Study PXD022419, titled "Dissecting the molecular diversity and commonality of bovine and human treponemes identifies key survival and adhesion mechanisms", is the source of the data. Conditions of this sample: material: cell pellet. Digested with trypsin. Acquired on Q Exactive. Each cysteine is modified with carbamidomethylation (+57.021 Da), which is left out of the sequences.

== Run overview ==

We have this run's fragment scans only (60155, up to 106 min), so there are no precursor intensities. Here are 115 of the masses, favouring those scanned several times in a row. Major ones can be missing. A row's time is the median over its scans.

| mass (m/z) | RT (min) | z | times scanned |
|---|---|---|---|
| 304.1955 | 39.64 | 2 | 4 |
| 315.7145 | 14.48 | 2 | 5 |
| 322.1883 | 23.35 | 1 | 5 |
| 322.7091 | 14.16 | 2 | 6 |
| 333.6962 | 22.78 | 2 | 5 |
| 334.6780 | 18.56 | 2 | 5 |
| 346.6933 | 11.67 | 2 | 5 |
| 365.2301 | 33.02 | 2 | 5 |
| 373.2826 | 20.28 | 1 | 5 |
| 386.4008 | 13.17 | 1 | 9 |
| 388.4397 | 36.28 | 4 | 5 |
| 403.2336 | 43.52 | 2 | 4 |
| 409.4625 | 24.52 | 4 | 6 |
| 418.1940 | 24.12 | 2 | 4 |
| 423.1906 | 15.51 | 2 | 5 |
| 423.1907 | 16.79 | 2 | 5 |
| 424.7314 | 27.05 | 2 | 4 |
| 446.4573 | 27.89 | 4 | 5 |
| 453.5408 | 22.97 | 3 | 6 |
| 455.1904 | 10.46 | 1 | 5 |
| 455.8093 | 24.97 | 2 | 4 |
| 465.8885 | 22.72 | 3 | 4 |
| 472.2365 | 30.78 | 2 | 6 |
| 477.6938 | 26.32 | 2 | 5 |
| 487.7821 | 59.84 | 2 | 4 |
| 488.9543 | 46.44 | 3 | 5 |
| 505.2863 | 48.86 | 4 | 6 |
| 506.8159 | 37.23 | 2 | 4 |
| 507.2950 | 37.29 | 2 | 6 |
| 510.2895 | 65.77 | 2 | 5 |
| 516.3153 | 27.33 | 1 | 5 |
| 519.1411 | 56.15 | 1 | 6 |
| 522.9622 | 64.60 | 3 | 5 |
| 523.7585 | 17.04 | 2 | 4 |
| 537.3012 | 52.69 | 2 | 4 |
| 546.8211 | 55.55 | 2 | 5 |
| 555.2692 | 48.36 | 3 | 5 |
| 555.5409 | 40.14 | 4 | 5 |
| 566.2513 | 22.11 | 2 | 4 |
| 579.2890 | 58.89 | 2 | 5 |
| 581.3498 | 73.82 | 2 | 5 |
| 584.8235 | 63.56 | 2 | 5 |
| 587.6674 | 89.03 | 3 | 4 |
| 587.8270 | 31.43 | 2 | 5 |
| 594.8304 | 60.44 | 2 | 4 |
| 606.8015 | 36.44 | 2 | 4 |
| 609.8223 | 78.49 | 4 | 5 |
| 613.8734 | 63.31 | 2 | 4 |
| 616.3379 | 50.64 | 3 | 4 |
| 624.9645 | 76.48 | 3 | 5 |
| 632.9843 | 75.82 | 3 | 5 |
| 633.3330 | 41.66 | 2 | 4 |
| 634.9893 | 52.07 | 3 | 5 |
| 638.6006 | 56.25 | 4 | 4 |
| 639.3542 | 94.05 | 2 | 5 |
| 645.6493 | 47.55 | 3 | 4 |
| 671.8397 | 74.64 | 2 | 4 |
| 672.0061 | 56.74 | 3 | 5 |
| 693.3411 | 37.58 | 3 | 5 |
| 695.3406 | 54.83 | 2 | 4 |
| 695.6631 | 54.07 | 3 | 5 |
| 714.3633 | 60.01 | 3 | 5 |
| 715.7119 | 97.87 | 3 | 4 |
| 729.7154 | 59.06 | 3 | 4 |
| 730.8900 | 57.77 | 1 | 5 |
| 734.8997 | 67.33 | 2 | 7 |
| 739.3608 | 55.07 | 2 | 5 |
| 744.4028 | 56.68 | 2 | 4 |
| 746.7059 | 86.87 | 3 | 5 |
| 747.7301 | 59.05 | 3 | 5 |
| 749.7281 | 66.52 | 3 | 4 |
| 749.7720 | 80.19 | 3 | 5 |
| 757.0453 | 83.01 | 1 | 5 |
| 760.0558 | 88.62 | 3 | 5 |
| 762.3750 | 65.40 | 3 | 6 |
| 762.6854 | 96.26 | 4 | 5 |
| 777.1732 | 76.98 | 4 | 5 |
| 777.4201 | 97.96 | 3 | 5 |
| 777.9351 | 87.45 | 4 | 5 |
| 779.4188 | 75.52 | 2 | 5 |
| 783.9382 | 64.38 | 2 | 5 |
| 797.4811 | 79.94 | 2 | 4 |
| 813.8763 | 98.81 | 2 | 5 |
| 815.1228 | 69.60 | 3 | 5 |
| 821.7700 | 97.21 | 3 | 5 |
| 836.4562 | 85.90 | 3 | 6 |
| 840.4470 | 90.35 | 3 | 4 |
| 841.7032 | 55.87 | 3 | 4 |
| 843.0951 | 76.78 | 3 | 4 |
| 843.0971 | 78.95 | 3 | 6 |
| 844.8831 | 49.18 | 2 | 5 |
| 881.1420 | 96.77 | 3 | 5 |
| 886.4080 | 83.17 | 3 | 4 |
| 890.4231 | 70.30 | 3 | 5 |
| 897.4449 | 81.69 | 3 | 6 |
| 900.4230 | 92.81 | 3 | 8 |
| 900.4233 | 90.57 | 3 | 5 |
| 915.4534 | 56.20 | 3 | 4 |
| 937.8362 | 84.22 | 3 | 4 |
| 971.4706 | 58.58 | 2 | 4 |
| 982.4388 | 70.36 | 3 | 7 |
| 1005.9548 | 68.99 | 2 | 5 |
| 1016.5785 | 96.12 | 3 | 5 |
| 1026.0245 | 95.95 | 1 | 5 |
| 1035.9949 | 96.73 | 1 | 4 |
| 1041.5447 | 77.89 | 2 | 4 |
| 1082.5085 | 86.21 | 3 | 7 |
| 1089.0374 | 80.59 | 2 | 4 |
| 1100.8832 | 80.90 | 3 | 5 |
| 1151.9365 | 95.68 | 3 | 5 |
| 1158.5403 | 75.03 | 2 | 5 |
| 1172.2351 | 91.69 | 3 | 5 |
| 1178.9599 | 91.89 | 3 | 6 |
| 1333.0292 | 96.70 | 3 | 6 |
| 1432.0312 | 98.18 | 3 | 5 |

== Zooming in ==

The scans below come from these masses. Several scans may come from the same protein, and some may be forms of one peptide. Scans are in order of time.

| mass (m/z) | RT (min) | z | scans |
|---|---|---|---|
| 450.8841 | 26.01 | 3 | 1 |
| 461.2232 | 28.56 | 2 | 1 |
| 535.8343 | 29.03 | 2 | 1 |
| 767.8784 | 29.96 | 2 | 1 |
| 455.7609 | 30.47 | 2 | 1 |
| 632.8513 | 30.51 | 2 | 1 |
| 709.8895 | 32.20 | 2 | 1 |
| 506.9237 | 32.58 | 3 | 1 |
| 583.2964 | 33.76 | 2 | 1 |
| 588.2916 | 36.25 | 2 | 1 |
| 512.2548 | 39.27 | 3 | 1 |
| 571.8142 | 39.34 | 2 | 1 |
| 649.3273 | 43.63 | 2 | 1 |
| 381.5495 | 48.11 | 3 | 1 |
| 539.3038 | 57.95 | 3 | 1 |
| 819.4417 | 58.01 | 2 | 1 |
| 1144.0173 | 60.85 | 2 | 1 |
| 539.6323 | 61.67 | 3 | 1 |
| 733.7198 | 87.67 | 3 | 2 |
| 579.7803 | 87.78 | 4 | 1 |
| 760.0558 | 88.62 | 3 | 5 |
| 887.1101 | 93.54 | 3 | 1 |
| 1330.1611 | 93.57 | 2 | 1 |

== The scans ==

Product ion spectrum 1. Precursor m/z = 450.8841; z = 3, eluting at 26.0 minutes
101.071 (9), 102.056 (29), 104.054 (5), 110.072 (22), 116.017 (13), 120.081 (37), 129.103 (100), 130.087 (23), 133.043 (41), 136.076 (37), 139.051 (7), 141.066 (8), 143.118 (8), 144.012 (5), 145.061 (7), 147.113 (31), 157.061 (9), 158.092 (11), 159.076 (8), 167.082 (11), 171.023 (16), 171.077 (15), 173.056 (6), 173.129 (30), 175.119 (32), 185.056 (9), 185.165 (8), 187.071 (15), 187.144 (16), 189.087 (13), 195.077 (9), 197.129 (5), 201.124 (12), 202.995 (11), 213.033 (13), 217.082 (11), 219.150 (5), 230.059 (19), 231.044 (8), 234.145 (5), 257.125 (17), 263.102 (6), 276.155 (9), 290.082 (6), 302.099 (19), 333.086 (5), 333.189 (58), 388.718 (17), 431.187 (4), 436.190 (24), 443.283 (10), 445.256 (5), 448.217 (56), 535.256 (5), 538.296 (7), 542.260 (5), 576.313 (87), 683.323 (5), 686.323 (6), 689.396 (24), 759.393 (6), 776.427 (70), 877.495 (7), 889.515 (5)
First choice: CDGEISIKDSAR
P(correct): 0.99
Peak annotations:
576.313  y5
776.427  y7
333.189  y3
448.217  y4
133.043  a1
175.119  y1
102.056  imm. E
689.396  y6
302.099  int. DGE
388.718  y7++
158.092  y1-NH3
538.296  y10++
445.256  y8++
889.515  y8
333.086  b3
431.187  y4-NH3

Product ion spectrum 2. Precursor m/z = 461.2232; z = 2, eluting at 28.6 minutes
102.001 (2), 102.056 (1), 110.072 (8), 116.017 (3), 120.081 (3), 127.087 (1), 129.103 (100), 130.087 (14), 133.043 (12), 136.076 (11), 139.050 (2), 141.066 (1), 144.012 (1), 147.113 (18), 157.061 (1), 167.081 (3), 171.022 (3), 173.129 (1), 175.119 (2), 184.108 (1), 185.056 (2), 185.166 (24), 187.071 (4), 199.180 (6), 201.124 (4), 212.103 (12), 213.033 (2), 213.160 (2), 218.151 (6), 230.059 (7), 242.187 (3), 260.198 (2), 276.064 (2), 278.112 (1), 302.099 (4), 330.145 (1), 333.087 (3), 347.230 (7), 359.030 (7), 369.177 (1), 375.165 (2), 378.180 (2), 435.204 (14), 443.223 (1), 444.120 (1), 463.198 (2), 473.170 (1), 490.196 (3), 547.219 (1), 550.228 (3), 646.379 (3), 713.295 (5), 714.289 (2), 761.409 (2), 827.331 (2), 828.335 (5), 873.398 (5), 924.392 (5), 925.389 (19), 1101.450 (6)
Against scan 1, the neutral mass is about 429.20 Da lighter. Shared peaks include that scan's b3. Moved by the same mass: that scan's y5 to 147.113 (y1 here), y6 to 260.198 (y2 here), y7 to 347.230 (y3 here).
First choice: CDGEISIK
P(correct): 0.99
Peak annotations:
129.103  y1-H2O
147.113  y1
130.087  y1-NH3
133.043  a1
347.230  y3
646.379  y6
333.087  b3
242.187  y2-H2O
260.198  y2
761.409  y7
276.064  b2
444.120  b4-H2O
102.056  imm. E
Another precursor seems to contribute: VIIKPNYDGCAK, charge 3, m/z 459.91; its peaks: b2 213.160, y2 218.151, y3 378.180, y4 435.204, y5 550.228, y6 713.295, y8 924.392

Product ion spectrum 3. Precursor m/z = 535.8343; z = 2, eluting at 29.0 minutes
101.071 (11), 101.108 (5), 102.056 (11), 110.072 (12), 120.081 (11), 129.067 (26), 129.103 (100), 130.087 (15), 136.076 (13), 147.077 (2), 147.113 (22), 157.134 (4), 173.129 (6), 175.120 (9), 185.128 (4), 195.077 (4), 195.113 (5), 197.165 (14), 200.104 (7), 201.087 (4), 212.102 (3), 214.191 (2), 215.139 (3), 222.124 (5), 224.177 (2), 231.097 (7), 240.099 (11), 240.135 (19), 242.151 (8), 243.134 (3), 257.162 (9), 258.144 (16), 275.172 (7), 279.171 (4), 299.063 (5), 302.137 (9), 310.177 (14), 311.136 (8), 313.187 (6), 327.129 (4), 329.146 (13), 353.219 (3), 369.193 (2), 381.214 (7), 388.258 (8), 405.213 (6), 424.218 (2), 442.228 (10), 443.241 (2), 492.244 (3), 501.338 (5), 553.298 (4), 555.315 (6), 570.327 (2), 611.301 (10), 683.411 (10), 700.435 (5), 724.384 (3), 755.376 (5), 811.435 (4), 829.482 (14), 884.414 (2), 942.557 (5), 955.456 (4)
First choice: KIEAQLLQK
P(correct): 0.99
Peak annotations:
129.103  y1-H2O
147.113  y1
258.144  y2-NH3
130.087  y1-NH3
829.482  y7
329.146  int. EAQ
101.071  imm. Q
102.056  imm. E
442.228  int. IEAQ
683.411  b6
257.162  y2-H2O
388.258  y3
311.136  int. EAQ-H2O
275.172  y2
313.187  int. AQL
501.338  y4
101.108  a1
700.435  y6
942.557  y8
553.298  b5-NH3
353.219  b3-H2O
570.327  b5
214.191  a2
224.177  b2-H2O

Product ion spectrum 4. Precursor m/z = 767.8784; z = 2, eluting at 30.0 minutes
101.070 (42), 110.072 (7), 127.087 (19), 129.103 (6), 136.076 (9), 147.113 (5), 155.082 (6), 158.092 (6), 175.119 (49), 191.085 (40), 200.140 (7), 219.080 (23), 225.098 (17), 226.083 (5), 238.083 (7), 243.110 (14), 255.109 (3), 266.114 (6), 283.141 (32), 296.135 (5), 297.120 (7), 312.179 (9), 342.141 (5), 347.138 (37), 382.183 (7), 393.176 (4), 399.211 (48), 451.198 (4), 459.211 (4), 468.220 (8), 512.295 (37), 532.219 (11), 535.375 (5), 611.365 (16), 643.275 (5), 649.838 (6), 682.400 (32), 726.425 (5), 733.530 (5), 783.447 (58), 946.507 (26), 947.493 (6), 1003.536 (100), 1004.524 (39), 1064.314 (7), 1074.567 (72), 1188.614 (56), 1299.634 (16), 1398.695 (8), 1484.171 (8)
First choice: M[Oxidation]AQNAGYTAVISHR
P(correct): 0.99
Peak annotations:
1003.536  y9
1074.567  y10
783.447  y7
1188.614  y11
175.119  y1
399.211  y3
101.070  imm. Q
191.085  a2
347.138  b3
512.295  y4
283.141  b3-CH4SO
682.400  y6
946.507  y8
219.080  b2
225.098  int. SH
1299.634  y12-NH3
611.365  y5
243.110  int. QN
532.219  b5
312.179  y2
136.076  imm. Y
468.220  b5-CH4SO
382.183  y3-NH3
110.072  imm. H
649.838  y12-H2O++
155.082  b2-CH4SO
158.092  y1-NH3
393.176  int. AGYT

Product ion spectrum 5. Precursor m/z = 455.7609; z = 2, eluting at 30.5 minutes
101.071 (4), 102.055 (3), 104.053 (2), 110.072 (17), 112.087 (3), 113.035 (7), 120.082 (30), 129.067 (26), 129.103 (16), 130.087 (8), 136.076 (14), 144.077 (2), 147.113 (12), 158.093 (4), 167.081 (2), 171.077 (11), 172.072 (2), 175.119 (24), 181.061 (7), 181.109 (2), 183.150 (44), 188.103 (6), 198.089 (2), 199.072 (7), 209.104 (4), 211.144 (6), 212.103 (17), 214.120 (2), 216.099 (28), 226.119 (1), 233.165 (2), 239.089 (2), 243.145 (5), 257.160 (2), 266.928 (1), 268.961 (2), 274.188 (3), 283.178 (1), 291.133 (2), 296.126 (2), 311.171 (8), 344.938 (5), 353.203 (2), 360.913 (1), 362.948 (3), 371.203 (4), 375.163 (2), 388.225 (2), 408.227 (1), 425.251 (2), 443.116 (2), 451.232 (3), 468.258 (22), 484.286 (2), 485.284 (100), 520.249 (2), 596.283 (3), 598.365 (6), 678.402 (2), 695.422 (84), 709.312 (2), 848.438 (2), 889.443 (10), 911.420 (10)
First choice: TNPIPNVR
P(correct): 0.99
Peak annotations:
485.284  y4
695.422  y6
183.150  int. PI-CO
216.099  b2
175.119  y1
468.258  y4-NH3
212.103  int. NP
311.171  int. PNV
199.072  b2-NH3
211.144  int. PI
598.365  y5
188.103  a2
243.145  y4++
371.203  y3-NH3
158.093  y1-NH3
112.087  imm. R-NH3
274.188  y2
198.089  b2-H2O
388.225  y3
296.126  b3-NH3
257.160  y2-NH3
214.120  int. NV
678.402  y6-NH3
408.227  b4-H2O

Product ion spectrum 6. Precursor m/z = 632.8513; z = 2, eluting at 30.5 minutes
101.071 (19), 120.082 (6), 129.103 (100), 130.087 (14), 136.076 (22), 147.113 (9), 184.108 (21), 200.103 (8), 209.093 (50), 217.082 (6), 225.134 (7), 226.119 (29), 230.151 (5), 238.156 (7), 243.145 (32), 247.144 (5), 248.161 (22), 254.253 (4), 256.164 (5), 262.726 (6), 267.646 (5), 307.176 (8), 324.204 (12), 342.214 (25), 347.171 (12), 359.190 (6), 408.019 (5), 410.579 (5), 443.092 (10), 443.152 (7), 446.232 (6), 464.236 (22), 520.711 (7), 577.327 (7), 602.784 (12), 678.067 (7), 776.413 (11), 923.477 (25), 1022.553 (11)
First choice: NKVFAQISETK
P(correct): 0.99
Peak annotations:
129.103  y1-H2O
243.145  b2
226.119  b2-NH3
923.477  y8
342.214  b3
248.161  y2
464.236  y4
101.071  imm. Q
130.087  y1-NH3
324.204  b3-H2O
347.171  int. FAQ
776.413  y7
1022.553  y9
147.113  y1
200.103  int. AQ
225.134  b2-H2O
120.082  imm. F
359.190  y3-H2O
217.082  int. SE
230.151  y2-H2O
247.144  int. VF

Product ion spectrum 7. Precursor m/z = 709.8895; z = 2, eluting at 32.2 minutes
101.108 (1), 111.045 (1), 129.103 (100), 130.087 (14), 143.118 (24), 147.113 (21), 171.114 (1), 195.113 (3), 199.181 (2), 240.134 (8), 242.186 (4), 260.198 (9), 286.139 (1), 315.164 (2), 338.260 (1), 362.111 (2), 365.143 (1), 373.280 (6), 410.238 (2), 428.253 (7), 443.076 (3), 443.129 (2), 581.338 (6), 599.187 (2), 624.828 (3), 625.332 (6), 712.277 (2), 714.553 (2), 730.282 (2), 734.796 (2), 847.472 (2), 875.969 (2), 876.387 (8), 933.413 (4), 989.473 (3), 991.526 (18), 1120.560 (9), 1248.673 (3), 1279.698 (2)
First choice: GIKEGSCNSILIK
P(correct): 0.99
Peak annotations:
129.103  y1-H2O
143.118  a2
147.113  y1
991.526  y9
130.087  y1-NH3
260.198  y2
1120.560  y10
428.253  b4
373.280  y3
242.186  y2-H2O
933.413  b9
624.828  y11++
1248.673  y11
362.111  int. SCN
410.238  b4-H2O
847.472  y7
315.164  int. KEG
101.108  imm. K
171.114  b2

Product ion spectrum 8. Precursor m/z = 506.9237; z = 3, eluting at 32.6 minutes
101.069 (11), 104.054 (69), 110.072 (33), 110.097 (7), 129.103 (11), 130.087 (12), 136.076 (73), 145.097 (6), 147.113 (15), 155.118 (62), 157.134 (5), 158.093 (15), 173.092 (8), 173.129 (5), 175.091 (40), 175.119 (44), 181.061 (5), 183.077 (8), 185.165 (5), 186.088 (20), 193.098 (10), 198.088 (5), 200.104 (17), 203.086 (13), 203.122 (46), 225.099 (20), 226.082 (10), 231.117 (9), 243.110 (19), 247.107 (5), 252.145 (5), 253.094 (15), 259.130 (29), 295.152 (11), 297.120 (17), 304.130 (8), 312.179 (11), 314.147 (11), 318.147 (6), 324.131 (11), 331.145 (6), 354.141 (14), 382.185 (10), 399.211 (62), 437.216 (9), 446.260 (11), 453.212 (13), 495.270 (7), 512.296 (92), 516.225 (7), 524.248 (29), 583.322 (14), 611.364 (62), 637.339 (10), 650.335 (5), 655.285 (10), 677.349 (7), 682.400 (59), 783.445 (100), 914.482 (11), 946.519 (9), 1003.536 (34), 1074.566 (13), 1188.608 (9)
Relative to scan 4, the neutral mass is about 15.99 Da lighter. The peaks in common include that scan's y4, y5, y6, y7, y8, y9, y10 and y11. Moved by the same mass: scan 4's b2 to 203.086, b3 to 331.145, b5 to 516.225.
First choice: MAQNAGYTAVISHR
P(correct): 0.99
Peak annotations:
783.445  y7
512.296  y4
136.076  imm. Y
104.054  imm. M
399.211  y3
611.364  y5
682.400  y6
175.119  y1
175.091  a2
1003.536  y9
110.072  imm. H
186.088  int. NA
225.099  int. SH
243.110  int. QN
200.104  int. AQ
158.093  y1-NH3
1074.566  y10
203.086  b2
312.179  y2
314.147  int. AQN
295.152  y2-NH3
382.185  y3-NH3
946.519  y8
1188.608  y11
173.092  int. TA
495.270  y4-NH3
516.225  b5
331.145  b3
145.097  int. TA-CO
Another precursor seems to contribute: VMSLHDAIK, charge 2, m/z 507.28; its peaks: y1 147.113, b2 231.117, b3 318.147, y4 446.260, y5 583.322, y8 914.482

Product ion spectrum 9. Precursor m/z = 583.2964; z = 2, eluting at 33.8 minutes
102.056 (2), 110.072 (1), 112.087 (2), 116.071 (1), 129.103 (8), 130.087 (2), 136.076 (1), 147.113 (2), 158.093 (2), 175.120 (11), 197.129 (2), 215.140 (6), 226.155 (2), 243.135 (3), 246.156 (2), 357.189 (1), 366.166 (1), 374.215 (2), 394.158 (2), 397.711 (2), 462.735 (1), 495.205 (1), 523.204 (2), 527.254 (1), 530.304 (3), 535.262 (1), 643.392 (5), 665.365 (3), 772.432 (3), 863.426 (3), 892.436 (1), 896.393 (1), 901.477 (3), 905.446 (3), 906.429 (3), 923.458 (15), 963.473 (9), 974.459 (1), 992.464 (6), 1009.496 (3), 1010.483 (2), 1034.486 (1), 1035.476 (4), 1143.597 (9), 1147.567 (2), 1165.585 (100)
First choice: IEEELGVQAR with a sodium ion in place of a proton (+21.982 Da) (unlocalised)
P(correct): 0.90
Peak annotations:
1165.585  precursor
923.458  y8
175.120  y1
215.140  a2
643.392  y6
1035.476  y9-NH3
243.135  b2
772.432  y7
906.429  y8-NH3
905.446  y8-H2O
530.304  y5
112.087  imm. R-NH3
246.156  y2
158.093  y1-NH3
102.056  imm. E
523.204  b4
374.215  y3
394.158  b3
366.166  a3
495.205  a4
1034.486  y9-H2O
357.189  y3-NH3
974.459  b9-NH3

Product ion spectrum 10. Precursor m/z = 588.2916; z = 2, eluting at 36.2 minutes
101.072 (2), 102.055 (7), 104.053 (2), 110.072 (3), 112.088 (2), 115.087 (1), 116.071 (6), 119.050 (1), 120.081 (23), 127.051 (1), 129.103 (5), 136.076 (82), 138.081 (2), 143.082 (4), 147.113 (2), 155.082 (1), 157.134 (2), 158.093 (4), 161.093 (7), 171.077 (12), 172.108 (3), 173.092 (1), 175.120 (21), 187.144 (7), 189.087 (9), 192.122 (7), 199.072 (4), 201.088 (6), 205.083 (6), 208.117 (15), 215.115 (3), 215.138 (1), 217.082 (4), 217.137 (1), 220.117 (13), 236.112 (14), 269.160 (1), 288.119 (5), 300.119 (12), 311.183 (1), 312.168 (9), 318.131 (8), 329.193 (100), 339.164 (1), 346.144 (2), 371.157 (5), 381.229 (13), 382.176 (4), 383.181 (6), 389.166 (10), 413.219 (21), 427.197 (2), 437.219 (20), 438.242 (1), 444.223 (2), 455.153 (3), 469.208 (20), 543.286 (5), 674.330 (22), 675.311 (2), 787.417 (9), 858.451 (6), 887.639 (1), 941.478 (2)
First choice: TSEAIMVDPGR
P(correct): 0.99
Peak annotations:
329.193  y3
674.330  y6
175.120  y1
171.077  b2-H2O
300.119  b3-H2O
389.166  b4
312.168  y3-NH3
787.417  y7
189.087  b2
318.131  b3
102.055  imm. E
161.093  a2
858.451  y8
201.088  int. EA
288.119  int. SEA
371.157  b4-H2O
543.286  y5
217.082  int. SE
199.072  int. SE-H2O
158.093  y1-NH3
215.115  y2-NH3
112.088  imm. R-NH3
104.053  imm. M
444.223  y4
346.144  int. MVD
427.197  y4-NH3
155.082  int. PG
173.092  int. EA-CO
311.183  y3-H2O

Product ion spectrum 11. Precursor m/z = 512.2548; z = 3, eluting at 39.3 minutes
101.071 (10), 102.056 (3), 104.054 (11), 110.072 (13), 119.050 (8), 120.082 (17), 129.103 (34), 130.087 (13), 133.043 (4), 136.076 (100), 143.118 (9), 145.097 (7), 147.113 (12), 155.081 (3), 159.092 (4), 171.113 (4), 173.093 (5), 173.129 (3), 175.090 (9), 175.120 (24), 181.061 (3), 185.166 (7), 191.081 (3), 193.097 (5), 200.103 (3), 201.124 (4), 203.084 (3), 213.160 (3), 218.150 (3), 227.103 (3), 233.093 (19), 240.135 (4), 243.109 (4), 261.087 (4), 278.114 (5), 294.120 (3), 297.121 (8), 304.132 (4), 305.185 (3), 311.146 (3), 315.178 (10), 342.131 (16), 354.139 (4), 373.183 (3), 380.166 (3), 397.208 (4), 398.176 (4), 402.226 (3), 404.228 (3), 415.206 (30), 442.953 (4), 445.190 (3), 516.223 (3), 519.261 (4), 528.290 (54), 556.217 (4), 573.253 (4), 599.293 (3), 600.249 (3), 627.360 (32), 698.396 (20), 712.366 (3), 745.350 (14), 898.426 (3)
Against scan 8, this peptide measures about 15.99 Da heavier. Recurring here: that scan's b2, b5 and y1. Moved by the same mass: scan 8's y3 to 415.206, y4 to 528.290, y5 to 627.360, y6 to 698.396.
First choice: MAQNAGYTAVISH[Oxidation]R
P(correct): 0.75
Peak annotations:
136.076  imm. Y
528.290  y4
627.360  y5
415.206  y3
175.120  y1
698.396  y6
110.072  imm. H
104.054  imm. M
101.071  imm. Q
143.118  int. AV-CO
175.090  a2
185.166  int. VI-CO
145.097  int. TA-CO
173.093  int. TA
243.109  int. QN
556.217  b6-NH3
573.253  b6
398.176  y3-NH3
201.124  int. IS
171.113  int. AV
516.223  b5
445.190  b4
200.103  int. AQ
155.081  int. TA-H2O
213.160  int. VI
311.146  y2-NH3
173.129  int. IS-CO
203.084  b2

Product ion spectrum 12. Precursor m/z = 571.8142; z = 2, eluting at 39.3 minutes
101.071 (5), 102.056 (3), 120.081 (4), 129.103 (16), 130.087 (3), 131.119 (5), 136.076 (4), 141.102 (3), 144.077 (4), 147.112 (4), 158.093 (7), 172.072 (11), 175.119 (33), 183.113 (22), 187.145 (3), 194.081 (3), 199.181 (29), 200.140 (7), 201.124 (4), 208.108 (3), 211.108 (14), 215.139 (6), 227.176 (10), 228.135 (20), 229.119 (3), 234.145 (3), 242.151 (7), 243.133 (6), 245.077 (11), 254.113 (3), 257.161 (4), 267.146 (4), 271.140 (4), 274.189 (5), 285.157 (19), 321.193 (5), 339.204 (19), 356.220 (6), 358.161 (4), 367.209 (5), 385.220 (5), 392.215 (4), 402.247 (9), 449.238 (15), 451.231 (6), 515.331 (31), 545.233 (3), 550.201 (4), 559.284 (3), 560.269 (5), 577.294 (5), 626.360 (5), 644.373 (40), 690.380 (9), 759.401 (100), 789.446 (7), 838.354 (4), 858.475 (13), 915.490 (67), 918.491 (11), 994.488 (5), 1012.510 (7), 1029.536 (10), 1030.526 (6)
First choice: LNGVDEIQVR
P(correct): 0.99
Peak annotations:
759.401  y6
915.490  y8
644.373  y5
175.119  y1
515.331  y4
228.135  b2
285.157  b3
211.108  b2-NH3
858.475  y7
245.077  int. DE
172.072  int. NG
1029.536  y9
402.247  y3
158.093  y1-NH3
200.140  a2
1012.510  y9-NH3
242.151  int. IQ
243.133  int. EI
215.139  int. EI-CO
385.220  y3-NH3
274.189  y2
101.071  imm. Q
626.360  y5-H2O
257.161  a3
271.140  int. NGV
358.161  int. DEI
267.146  b3-H2O
144.077  int. NG-CO
102.056  imm. E

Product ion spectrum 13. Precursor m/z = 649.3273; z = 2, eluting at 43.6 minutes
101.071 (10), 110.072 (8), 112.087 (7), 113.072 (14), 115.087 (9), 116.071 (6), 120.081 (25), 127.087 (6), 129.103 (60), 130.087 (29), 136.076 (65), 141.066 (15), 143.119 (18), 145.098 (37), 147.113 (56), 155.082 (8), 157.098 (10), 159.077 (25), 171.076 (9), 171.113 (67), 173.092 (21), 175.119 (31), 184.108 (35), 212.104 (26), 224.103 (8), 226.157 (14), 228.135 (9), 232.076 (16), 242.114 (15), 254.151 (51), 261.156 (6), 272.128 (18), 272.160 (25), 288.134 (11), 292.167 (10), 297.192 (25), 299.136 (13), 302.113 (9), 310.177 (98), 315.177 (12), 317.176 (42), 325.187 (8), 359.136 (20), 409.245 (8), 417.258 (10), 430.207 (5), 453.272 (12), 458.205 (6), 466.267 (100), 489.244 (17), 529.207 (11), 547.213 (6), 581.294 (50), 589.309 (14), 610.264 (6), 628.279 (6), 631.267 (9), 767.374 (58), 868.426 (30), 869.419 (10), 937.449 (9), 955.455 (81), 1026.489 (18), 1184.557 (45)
First choice: IGTASTWDGVYK
P(correct): 0.99
Peak annotations:
466.267  y4
310.177  y2
955.455  y8
171.113  b2
136.076  imm. Y
129.103  y1-H2O
767.374  y6
147.113  y1
254.151  b3-H2O
581.294  y5
1184.557  y11
145.098  int. TA-CO
868.426  y7
130.087  y1-NH3
159.077  int. GT
272.160  b3
173.092  int. TA
359.136  int. WDG
143.119  a2
1026.489  y9
141.066  int. GT-H2O
288.134  int. TW
292.167  y2-H2O
157.098  int. GV
302.113  int. WD
937.449  y8-H2O
325.187  b4-H2O
409.245  y3
155.082  int. TA-H2O
458.205  int. WDGV

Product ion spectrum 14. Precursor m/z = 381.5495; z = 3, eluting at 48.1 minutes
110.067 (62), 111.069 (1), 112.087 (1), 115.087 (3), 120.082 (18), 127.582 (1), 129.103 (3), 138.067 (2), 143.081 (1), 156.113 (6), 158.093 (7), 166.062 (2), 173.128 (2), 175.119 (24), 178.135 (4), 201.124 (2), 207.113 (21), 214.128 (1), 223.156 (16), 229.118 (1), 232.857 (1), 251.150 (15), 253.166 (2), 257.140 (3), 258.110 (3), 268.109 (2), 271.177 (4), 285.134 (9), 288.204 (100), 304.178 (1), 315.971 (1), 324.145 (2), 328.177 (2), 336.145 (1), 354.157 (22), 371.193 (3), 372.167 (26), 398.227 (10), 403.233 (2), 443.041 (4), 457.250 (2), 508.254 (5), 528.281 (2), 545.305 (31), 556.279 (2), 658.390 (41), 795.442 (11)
First choice: ISFHLAADLR
P(correct): 0.99
Peak annotations:
288.204  y2
658.390  y6
545.305  y5
372.167  int. SFH
175.119  y1
354.157  int. SFH-H2O
120.082  imm. F
223.156  int. HL-CO
251.150  int. HL
795.442  y7
398.227  y7++
285.134  int. FH
158.093  y1-NH3
271.177  y2-NH3
258.110  int. AAD
257.140  int. FH-CO
371.193  int. LAAD
115.087  int. AA-CO
173.128  a2
201.124  b2
403.233  y3
528.281  y5-NH3
229.118  int. DL
143.081  int. AA
112.087  imm. R-NH3

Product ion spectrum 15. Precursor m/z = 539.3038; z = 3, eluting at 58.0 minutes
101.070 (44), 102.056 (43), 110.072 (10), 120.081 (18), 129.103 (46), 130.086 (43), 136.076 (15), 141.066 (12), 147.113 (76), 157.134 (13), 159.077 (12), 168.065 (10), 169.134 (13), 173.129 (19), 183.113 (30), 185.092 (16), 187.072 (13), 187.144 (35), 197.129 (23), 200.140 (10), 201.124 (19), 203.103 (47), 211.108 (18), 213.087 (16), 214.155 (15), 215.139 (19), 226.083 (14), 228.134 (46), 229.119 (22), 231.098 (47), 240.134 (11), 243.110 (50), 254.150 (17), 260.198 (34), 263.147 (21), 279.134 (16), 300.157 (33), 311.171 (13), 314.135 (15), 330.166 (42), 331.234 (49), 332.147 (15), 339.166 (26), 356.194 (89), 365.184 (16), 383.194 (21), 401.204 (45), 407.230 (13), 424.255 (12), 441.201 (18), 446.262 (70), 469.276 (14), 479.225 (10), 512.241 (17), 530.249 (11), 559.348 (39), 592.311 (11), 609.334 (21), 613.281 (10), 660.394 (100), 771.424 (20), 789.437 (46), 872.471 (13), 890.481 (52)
First choice: LNQIGTVTETIDAIK
P(correct): 0.99
Peak annotations:
660.394  y6
356.194  b3
147.113  y1
446.262  y4
890.481  y8
243.110  int. NQ
331.234  y3
203.103  int. TE-CO
231.098  int. TE
228.134  b2
789.437  y7
129.103  y1-H2O
401.204  int. TIDA
101.070  imm. Q
102.056  imm. E
130.086  y1-NH3
330.166  int. VTE
559.348  y5
187.144  int. TI-CO
260.198  y2
300.157  int. IDA
183.113  int. TV-H2O
339.166  b3-NH3
197.129  int. TI-H2O
229.119  int. ID
609.334  b6-H2O
771.424  y7-H2O
173.129  int. TV-CO
215.139  int. TI
201.124  int. TV
211.108  b2-NH3
213.087  int. TE-H2O
314.135  int. TET-H2O
332.147  int. TET
469.276  b4
187.072  int. DA
872.471  y8-H2O
159.077  int. GT
141.066  int. GT-H2O
200.140  a2

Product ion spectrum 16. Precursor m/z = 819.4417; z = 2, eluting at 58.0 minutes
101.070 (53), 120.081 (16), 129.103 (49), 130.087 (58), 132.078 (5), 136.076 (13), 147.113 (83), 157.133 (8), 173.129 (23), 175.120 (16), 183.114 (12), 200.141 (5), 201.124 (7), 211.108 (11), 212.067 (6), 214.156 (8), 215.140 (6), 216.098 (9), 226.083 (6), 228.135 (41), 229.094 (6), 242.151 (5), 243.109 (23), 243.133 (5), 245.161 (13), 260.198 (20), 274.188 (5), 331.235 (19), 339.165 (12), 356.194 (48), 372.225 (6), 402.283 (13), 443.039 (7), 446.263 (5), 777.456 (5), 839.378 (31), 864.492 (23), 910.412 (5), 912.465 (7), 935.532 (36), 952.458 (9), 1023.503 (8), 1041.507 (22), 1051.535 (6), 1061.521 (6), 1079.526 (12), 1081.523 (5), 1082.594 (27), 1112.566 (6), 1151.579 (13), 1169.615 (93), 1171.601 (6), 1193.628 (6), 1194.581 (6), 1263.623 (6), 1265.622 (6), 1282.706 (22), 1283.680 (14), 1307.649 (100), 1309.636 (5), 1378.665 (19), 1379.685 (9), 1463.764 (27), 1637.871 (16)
Against scan 15, this peptide measures about 21.98 Da heavier. The peaks in common include that scan's b2, b3, y1, y2, y3 and y4. Shifted by that mass: scan 15's y8 to 912.465.
First choice: LNQIGTVTETIDAIK plus a sodium ion in place of a proton (+21.982 Da), site not determined
P(correct): 0.90
Peak annotations:
1307.649  b12
1169.615  y11
147.113  y1
130.087  y1-NH3
101.070  imm. Q
129.103  y1-H2O
356.194  b3
228.135  b2
243.109  int. NQ
173.129  int. TV-CO
260.198  y2
331.235  y3
1637.871  precursor
339.165  b3-NH3
183.114  int. TV-H2O
211.108  b2-NH3
214.156  int. QI-CO
912.465  y8
201.124  int. TV
215.140  int. TI
1061.521  b10-H2O
200.141  a2
242.151  int. QI
446.263  y4

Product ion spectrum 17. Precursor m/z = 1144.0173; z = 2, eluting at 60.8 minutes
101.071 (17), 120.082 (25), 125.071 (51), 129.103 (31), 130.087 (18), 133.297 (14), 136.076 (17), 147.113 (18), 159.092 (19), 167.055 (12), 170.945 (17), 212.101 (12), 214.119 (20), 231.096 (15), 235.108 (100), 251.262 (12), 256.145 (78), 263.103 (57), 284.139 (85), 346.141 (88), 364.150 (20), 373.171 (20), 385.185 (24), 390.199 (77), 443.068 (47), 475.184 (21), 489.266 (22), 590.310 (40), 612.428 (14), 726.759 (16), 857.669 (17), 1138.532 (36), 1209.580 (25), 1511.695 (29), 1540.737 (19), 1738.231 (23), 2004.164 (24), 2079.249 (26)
First choice: DFTEPWTNSAGESFQTVNEK
P(correct): 0.90
Peak annotations:
235.108  a2
346.141  b3-H2O
284.139  int. PW
256.145  int. PW-CO
390.199  y3
263.103  b2
590.310  y5
1138.532  y10
129.103  y1-H2O
1511.695  y14
120.082  imm. F
1209.580  y11
385.185  int. PWT
489.266  y4
475.184  b4-H2O
373.171  y3-NH3
214.119  int. VN
364.150  b3
159.092  imm. W
147.113  y1
130.087  y1-NH3
101.071  imm. Q
231.096  int. TE

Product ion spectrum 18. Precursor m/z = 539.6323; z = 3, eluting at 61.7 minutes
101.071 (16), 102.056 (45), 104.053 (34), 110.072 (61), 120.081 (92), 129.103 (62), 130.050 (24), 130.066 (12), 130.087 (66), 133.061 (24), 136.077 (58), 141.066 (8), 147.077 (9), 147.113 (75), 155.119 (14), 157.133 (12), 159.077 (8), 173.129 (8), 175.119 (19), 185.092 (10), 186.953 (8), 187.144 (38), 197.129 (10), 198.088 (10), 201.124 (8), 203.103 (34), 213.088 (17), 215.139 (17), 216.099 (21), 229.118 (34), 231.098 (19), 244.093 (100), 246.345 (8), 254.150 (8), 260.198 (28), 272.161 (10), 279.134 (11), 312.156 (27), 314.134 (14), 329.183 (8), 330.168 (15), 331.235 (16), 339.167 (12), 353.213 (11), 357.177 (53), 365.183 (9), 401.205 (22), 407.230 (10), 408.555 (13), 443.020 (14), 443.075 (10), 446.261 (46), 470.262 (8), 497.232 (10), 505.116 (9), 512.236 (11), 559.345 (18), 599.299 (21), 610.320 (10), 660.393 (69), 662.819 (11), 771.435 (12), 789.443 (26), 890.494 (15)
Relative to scan 15, this peptide measures about 0.99 Da heavier. Recurring here: that scan's y1, y2, y3, y4, y5, y6 and y7. Moved by the same mass: that scan's b2 to 229.118, b3 to 357.177, b4 to 470.262.
First choice: LN[Deamidated]QIGTVTETIDAIK
P(correct): 0.98
Peak annotations:
147.113  y1
660.393  y6
130.087  y1-NH3
129.103  y1-H2O
357.177  b3
446.261  y4
102.056  imm. E
229.118  b2
260.198  y2
312.156  int. VTE-H2O
789.443  y7
401.205  int. TIDA
559.345  y5
331.235  y3
101.071  imm. Q
330.168  int. VTE
339.167  b3-H2O
610.320  b6-H2O
272.161  int. IGT
470.262  b4
201.124  a2
329.183  a3
254.150  int. IGT-H2O

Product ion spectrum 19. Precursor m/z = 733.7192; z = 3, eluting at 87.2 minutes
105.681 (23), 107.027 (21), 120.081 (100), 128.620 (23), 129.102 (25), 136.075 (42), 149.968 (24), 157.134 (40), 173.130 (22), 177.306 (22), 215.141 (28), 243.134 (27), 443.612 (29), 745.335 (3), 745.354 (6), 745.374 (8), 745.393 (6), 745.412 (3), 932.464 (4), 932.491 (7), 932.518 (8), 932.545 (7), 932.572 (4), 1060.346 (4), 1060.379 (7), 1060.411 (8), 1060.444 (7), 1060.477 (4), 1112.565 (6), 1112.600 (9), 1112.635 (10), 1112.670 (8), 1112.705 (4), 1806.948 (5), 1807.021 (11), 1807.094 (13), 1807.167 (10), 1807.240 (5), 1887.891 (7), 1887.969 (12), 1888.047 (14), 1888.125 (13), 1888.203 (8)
First choice: no peptide assigned

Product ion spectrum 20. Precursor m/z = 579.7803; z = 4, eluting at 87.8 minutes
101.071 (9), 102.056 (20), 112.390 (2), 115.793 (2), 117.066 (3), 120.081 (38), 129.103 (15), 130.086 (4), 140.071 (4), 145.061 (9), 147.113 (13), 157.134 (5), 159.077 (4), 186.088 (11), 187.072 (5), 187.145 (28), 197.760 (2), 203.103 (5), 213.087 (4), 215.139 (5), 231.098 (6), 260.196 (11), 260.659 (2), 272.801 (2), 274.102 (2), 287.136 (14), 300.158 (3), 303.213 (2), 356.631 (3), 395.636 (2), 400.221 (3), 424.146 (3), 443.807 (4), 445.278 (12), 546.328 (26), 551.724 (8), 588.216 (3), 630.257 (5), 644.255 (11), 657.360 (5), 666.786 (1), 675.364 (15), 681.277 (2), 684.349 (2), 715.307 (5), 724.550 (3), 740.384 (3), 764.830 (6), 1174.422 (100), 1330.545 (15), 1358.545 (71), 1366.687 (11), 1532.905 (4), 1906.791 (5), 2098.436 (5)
First choice: SGETEDAFIADLAVALETGQIK and a calcium ion in place of two protons (+37.947 Da), position not fixed by the fragments
P(correct): 0.90
Peak annotations:
1174.422  b11
1358.545  b13
120.081  imm. F
546.328  y5
102.056  imm. E
129.103  y1-H2O
1330.545  a13
675.364  y6
287.136  int. TGQ
147.113  y1
445.278  y4
1366.687  y13
186.088  int. GQ
260.196  y2
101.071  imm. Q
145.061  b2
231.098  int. ET
187.072  int. GE
657.360  y6-H2O
203.103  int. ET-CO
130.086  y1-NH3
213.087  int. ET-H2O
159.077  int. TG
740.384  y14++
400.221  int. TGQI
117.066  a2
274.102  b3

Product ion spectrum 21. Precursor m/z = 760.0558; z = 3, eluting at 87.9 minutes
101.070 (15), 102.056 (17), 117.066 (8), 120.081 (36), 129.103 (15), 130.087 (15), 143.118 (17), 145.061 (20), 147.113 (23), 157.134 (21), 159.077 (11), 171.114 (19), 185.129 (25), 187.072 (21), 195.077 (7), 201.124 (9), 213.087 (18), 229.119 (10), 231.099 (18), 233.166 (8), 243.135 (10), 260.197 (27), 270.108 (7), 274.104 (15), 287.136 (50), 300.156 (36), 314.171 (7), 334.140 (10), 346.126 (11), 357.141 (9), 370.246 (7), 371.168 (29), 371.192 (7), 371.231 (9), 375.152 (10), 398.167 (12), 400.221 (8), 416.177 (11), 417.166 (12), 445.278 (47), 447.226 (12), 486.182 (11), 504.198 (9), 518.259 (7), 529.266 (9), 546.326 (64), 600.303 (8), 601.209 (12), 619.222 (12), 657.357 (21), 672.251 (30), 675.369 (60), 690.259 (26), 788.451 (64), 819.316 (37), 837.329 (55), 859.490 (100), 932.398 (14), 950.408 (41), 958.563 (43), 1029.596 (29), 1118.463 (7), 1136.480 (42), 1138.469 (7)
Compared with scan 20, the neutral mass is about 37.95 Da lighter. Recurring here: that scan's b2, b3, y1, y2, y4, y5 and y6. Shifted by that mass: scan 20's b11 to 1136.480.
First choice: SGETEDAFIADLAVALETGQIK
P(correct): 0.99
Peak annotations:
859.490  y8
788.451  y7
546.326  y5
675.369  y6
837.329  b8
287.136  int. TGQ
445.278  y4
958.563  y9
1136.480  b11
950.408  b9
819.316  b8-H2O
120.081  imm. F
300.156  int. IAD
672.251  b7-H2O
1029.596  y10
260.197  y2
690.259  b7
185.129  int. IA
147.113  y1
157.134  int. IA-CO
187.072  int. GE
657.357  y6-H2O
145.061  b2
171.114  int. AV
213.087  int. ET-H2O
231.099  int. ET
102.056  imm. E
143.118  int. AV-CO
274.104  b3
129.103  y1-H2O
101.070  imm. Q
130.087  y1-NH3
932.398  b9-H2O
447.226  int. DAFI
601.209  b6-H2O
619.222  b6
417.166  int. GETE
346.126  int. TED
159.077  int. TG
416.177  int. ETGQ
486.182  b5-H2O
243.135  int. LE
334.140  int. DAF
375.152  b4
229.119  int. DL
201.124  int. DL-CO
371.231  y3-NH3
357.141  b4-H2O
504.198  b5
400.221  int. TGQI
117.066  a2
314.171  int. ALE
371.192  int. ADLA
1118.463  b11-H2O
370.246  y3-H2O

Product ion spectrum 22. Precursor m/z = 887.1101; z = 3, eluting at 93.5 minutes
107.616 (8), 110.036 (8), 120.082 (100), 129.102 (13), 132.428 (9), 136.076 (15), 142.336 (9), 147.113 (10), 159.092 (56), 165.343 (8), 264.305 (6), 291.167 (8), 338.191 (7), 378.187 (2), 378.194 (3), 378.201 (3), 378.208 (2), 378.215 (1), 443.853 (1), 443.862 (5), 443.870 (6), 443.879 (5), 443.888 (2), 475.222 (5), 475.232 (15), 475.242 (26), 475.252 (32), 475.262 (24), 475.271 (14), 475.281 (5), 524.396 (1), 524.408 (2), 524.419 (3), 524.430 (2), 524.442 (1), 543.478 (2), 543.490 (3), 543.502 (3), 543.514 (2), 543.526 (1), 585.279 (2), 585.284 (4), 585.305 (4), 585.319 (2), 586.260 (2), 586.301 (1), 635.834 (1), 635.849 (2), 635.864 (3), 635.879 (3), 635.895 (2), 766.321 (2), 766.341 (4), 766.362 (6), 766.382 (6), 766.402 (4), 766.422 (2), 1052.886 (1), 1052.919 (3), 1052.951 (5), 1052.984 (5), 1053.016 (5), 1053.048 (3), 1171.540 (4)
First choice: LSTGNVNLFEDFLSGLWYQPSSGK
P(correct): 0.60
Peak annotations:
120.082  imm. F
159.092  imm. W
475.252  y5
136.076  imm. Y
129.102  y1-H2O
147.113  y1
291.167  y3
766.382  y7
585.305  y6-H2O
378.201  y4

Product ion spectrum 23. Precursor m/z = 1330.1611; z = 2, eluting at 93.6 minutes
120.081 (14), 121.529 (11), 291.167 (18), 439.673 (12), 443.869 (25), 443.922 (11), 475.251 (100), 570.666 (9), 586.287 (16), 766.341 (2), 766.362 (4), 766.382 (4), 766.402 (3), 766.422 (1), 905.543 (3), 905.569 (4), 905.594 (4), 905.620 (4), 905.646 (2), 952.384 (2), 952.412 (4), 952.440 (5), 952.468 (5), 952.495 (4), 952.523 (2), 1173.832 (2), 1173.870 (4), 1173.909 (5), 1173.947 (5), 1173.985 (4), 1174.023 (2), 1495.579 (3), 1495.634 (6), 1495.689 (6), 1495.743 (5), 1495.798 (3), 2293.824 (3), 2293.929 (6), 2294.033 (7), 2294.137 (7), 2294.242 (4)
First choice: LSTGNVNLFEDFLSGLWYQPSSGK
P(correct): 0.60
Peak annotations:
475.251  y5
291.167  y3
586.287  y6-NH3
120.081  imm. F
952.440  y8
766.382  y7

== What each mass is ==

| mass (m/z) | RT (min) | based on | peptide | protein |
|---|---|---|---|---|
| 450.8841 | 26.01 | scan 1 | CDGEISIKDSAR | Pallilysin-related adhesin (A0AAE6IU58) |
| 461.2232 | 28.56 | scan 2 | CDGEISIK | Pallilysin-related adhesin (A0AAE6IU58) |
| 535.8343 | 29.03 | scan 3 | KIEAQLLQK | Pallilysin-related adhesin (A0AAE6IU58) |
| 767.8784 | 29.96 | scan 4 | M[Oxidation]AQNAGYTAVISHR | eno |
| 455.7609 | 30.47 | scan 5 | TNPIPNVR | Methyltransferase (A0A0B7H050) |
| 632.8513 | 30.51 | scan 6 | NKVFAQISETK | Pallilysin-related adhesin (A0AAE6IU58) |
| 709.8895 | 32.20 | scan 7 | GIKEGSCNSILIK | eno |
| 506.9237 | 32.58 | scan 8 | MAQNAGYTAVISHR | eno |
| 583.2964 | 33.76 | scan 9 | IEEELGVQAR and a sodium ion in place of a proton (+21.982 Da), position not fixed by the fragments | eno |
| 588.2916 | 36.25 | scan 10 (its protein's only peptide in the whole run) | TSEAIMVDPGR | MBL fold metallo-hydrolase (A0A0B7H2C0) (rests on one peptide) |
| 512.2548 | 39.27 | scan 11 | MAQNAGYTAVISH[Oxidation]R (uncertain) | eno, if the peptide is right |
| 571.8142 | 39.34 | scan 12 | LNGVDEIQVR | Pallilysin-related adhesin (A0AAE6IU58) |
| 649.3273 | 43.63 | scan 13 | IGTASTWDGVYK | Pallilysin-related adhesin (A0AAE6IU58) |
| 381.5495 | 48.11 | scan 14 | ISFHLAADLR | Pallilysin-related adhesin (A0AAE6IU58) |
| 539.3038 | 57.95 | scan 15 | LNQIGTVTETIDAIK | eno |
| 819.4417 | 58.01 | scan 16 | LNQIGTVTETIDAIK and a sodium ion in place of a proton (+21.982 Da), position not fixed by the fragments | eno |
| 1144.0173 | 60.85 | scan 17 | DFTEPWTNSAGESFQTVNEK | Pallilysin-related adhesin (A0AAE6IU58) |
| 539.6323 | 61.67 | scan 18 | LN[Deamidated]QIGTVTETIDAIK | eno |
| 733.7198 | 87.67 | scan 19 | unlabelled | - |
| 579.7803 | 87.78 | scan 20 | SGETEDAFIADLAVALETGQIK and a calcium ion in place of two protons (+37.947 Da), position not fixed by the fragments | eno |
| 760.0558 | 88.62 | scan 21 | SGETEDAFIADLAVALETGQIK | eno |
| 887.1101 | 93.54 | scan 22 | LSTGNVNLFEDFLSGLWYQPSSGK (uncertain) | Pallilysin-related adhesin (A0AAE6IU58), if the peptide is right |
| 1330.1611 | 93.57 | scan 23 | LSTGNVNLFEDFLSGLWYQPSSGK (uncertain) | Pallilysin-related adhesin (A0AAE6IU58), if the peptide is right |

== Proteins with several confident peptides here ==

- Scans 1, 2, 3, 6, 12, 13, 14 and 17: 8 peptides of Pallilysin-related adhesin (FUT82_08340, A0AAE6IU58, Treponema phagedenis). These scans cover residues 174-195, 232-242, 247-255, 336-345, 355-366 and 391-410 of its 497 residues. Scans 22 and 23 may belong here too.
- Scans 4, 7, 8, 9, 15, 16, 18, 20 and 21: 5 peptides of Enolase (eno, A0A0B7GTE7, Treponema phagedenis). These scans cover residues 329-392 and 411-420 of its 432 residues. Scan 11 may belong here too.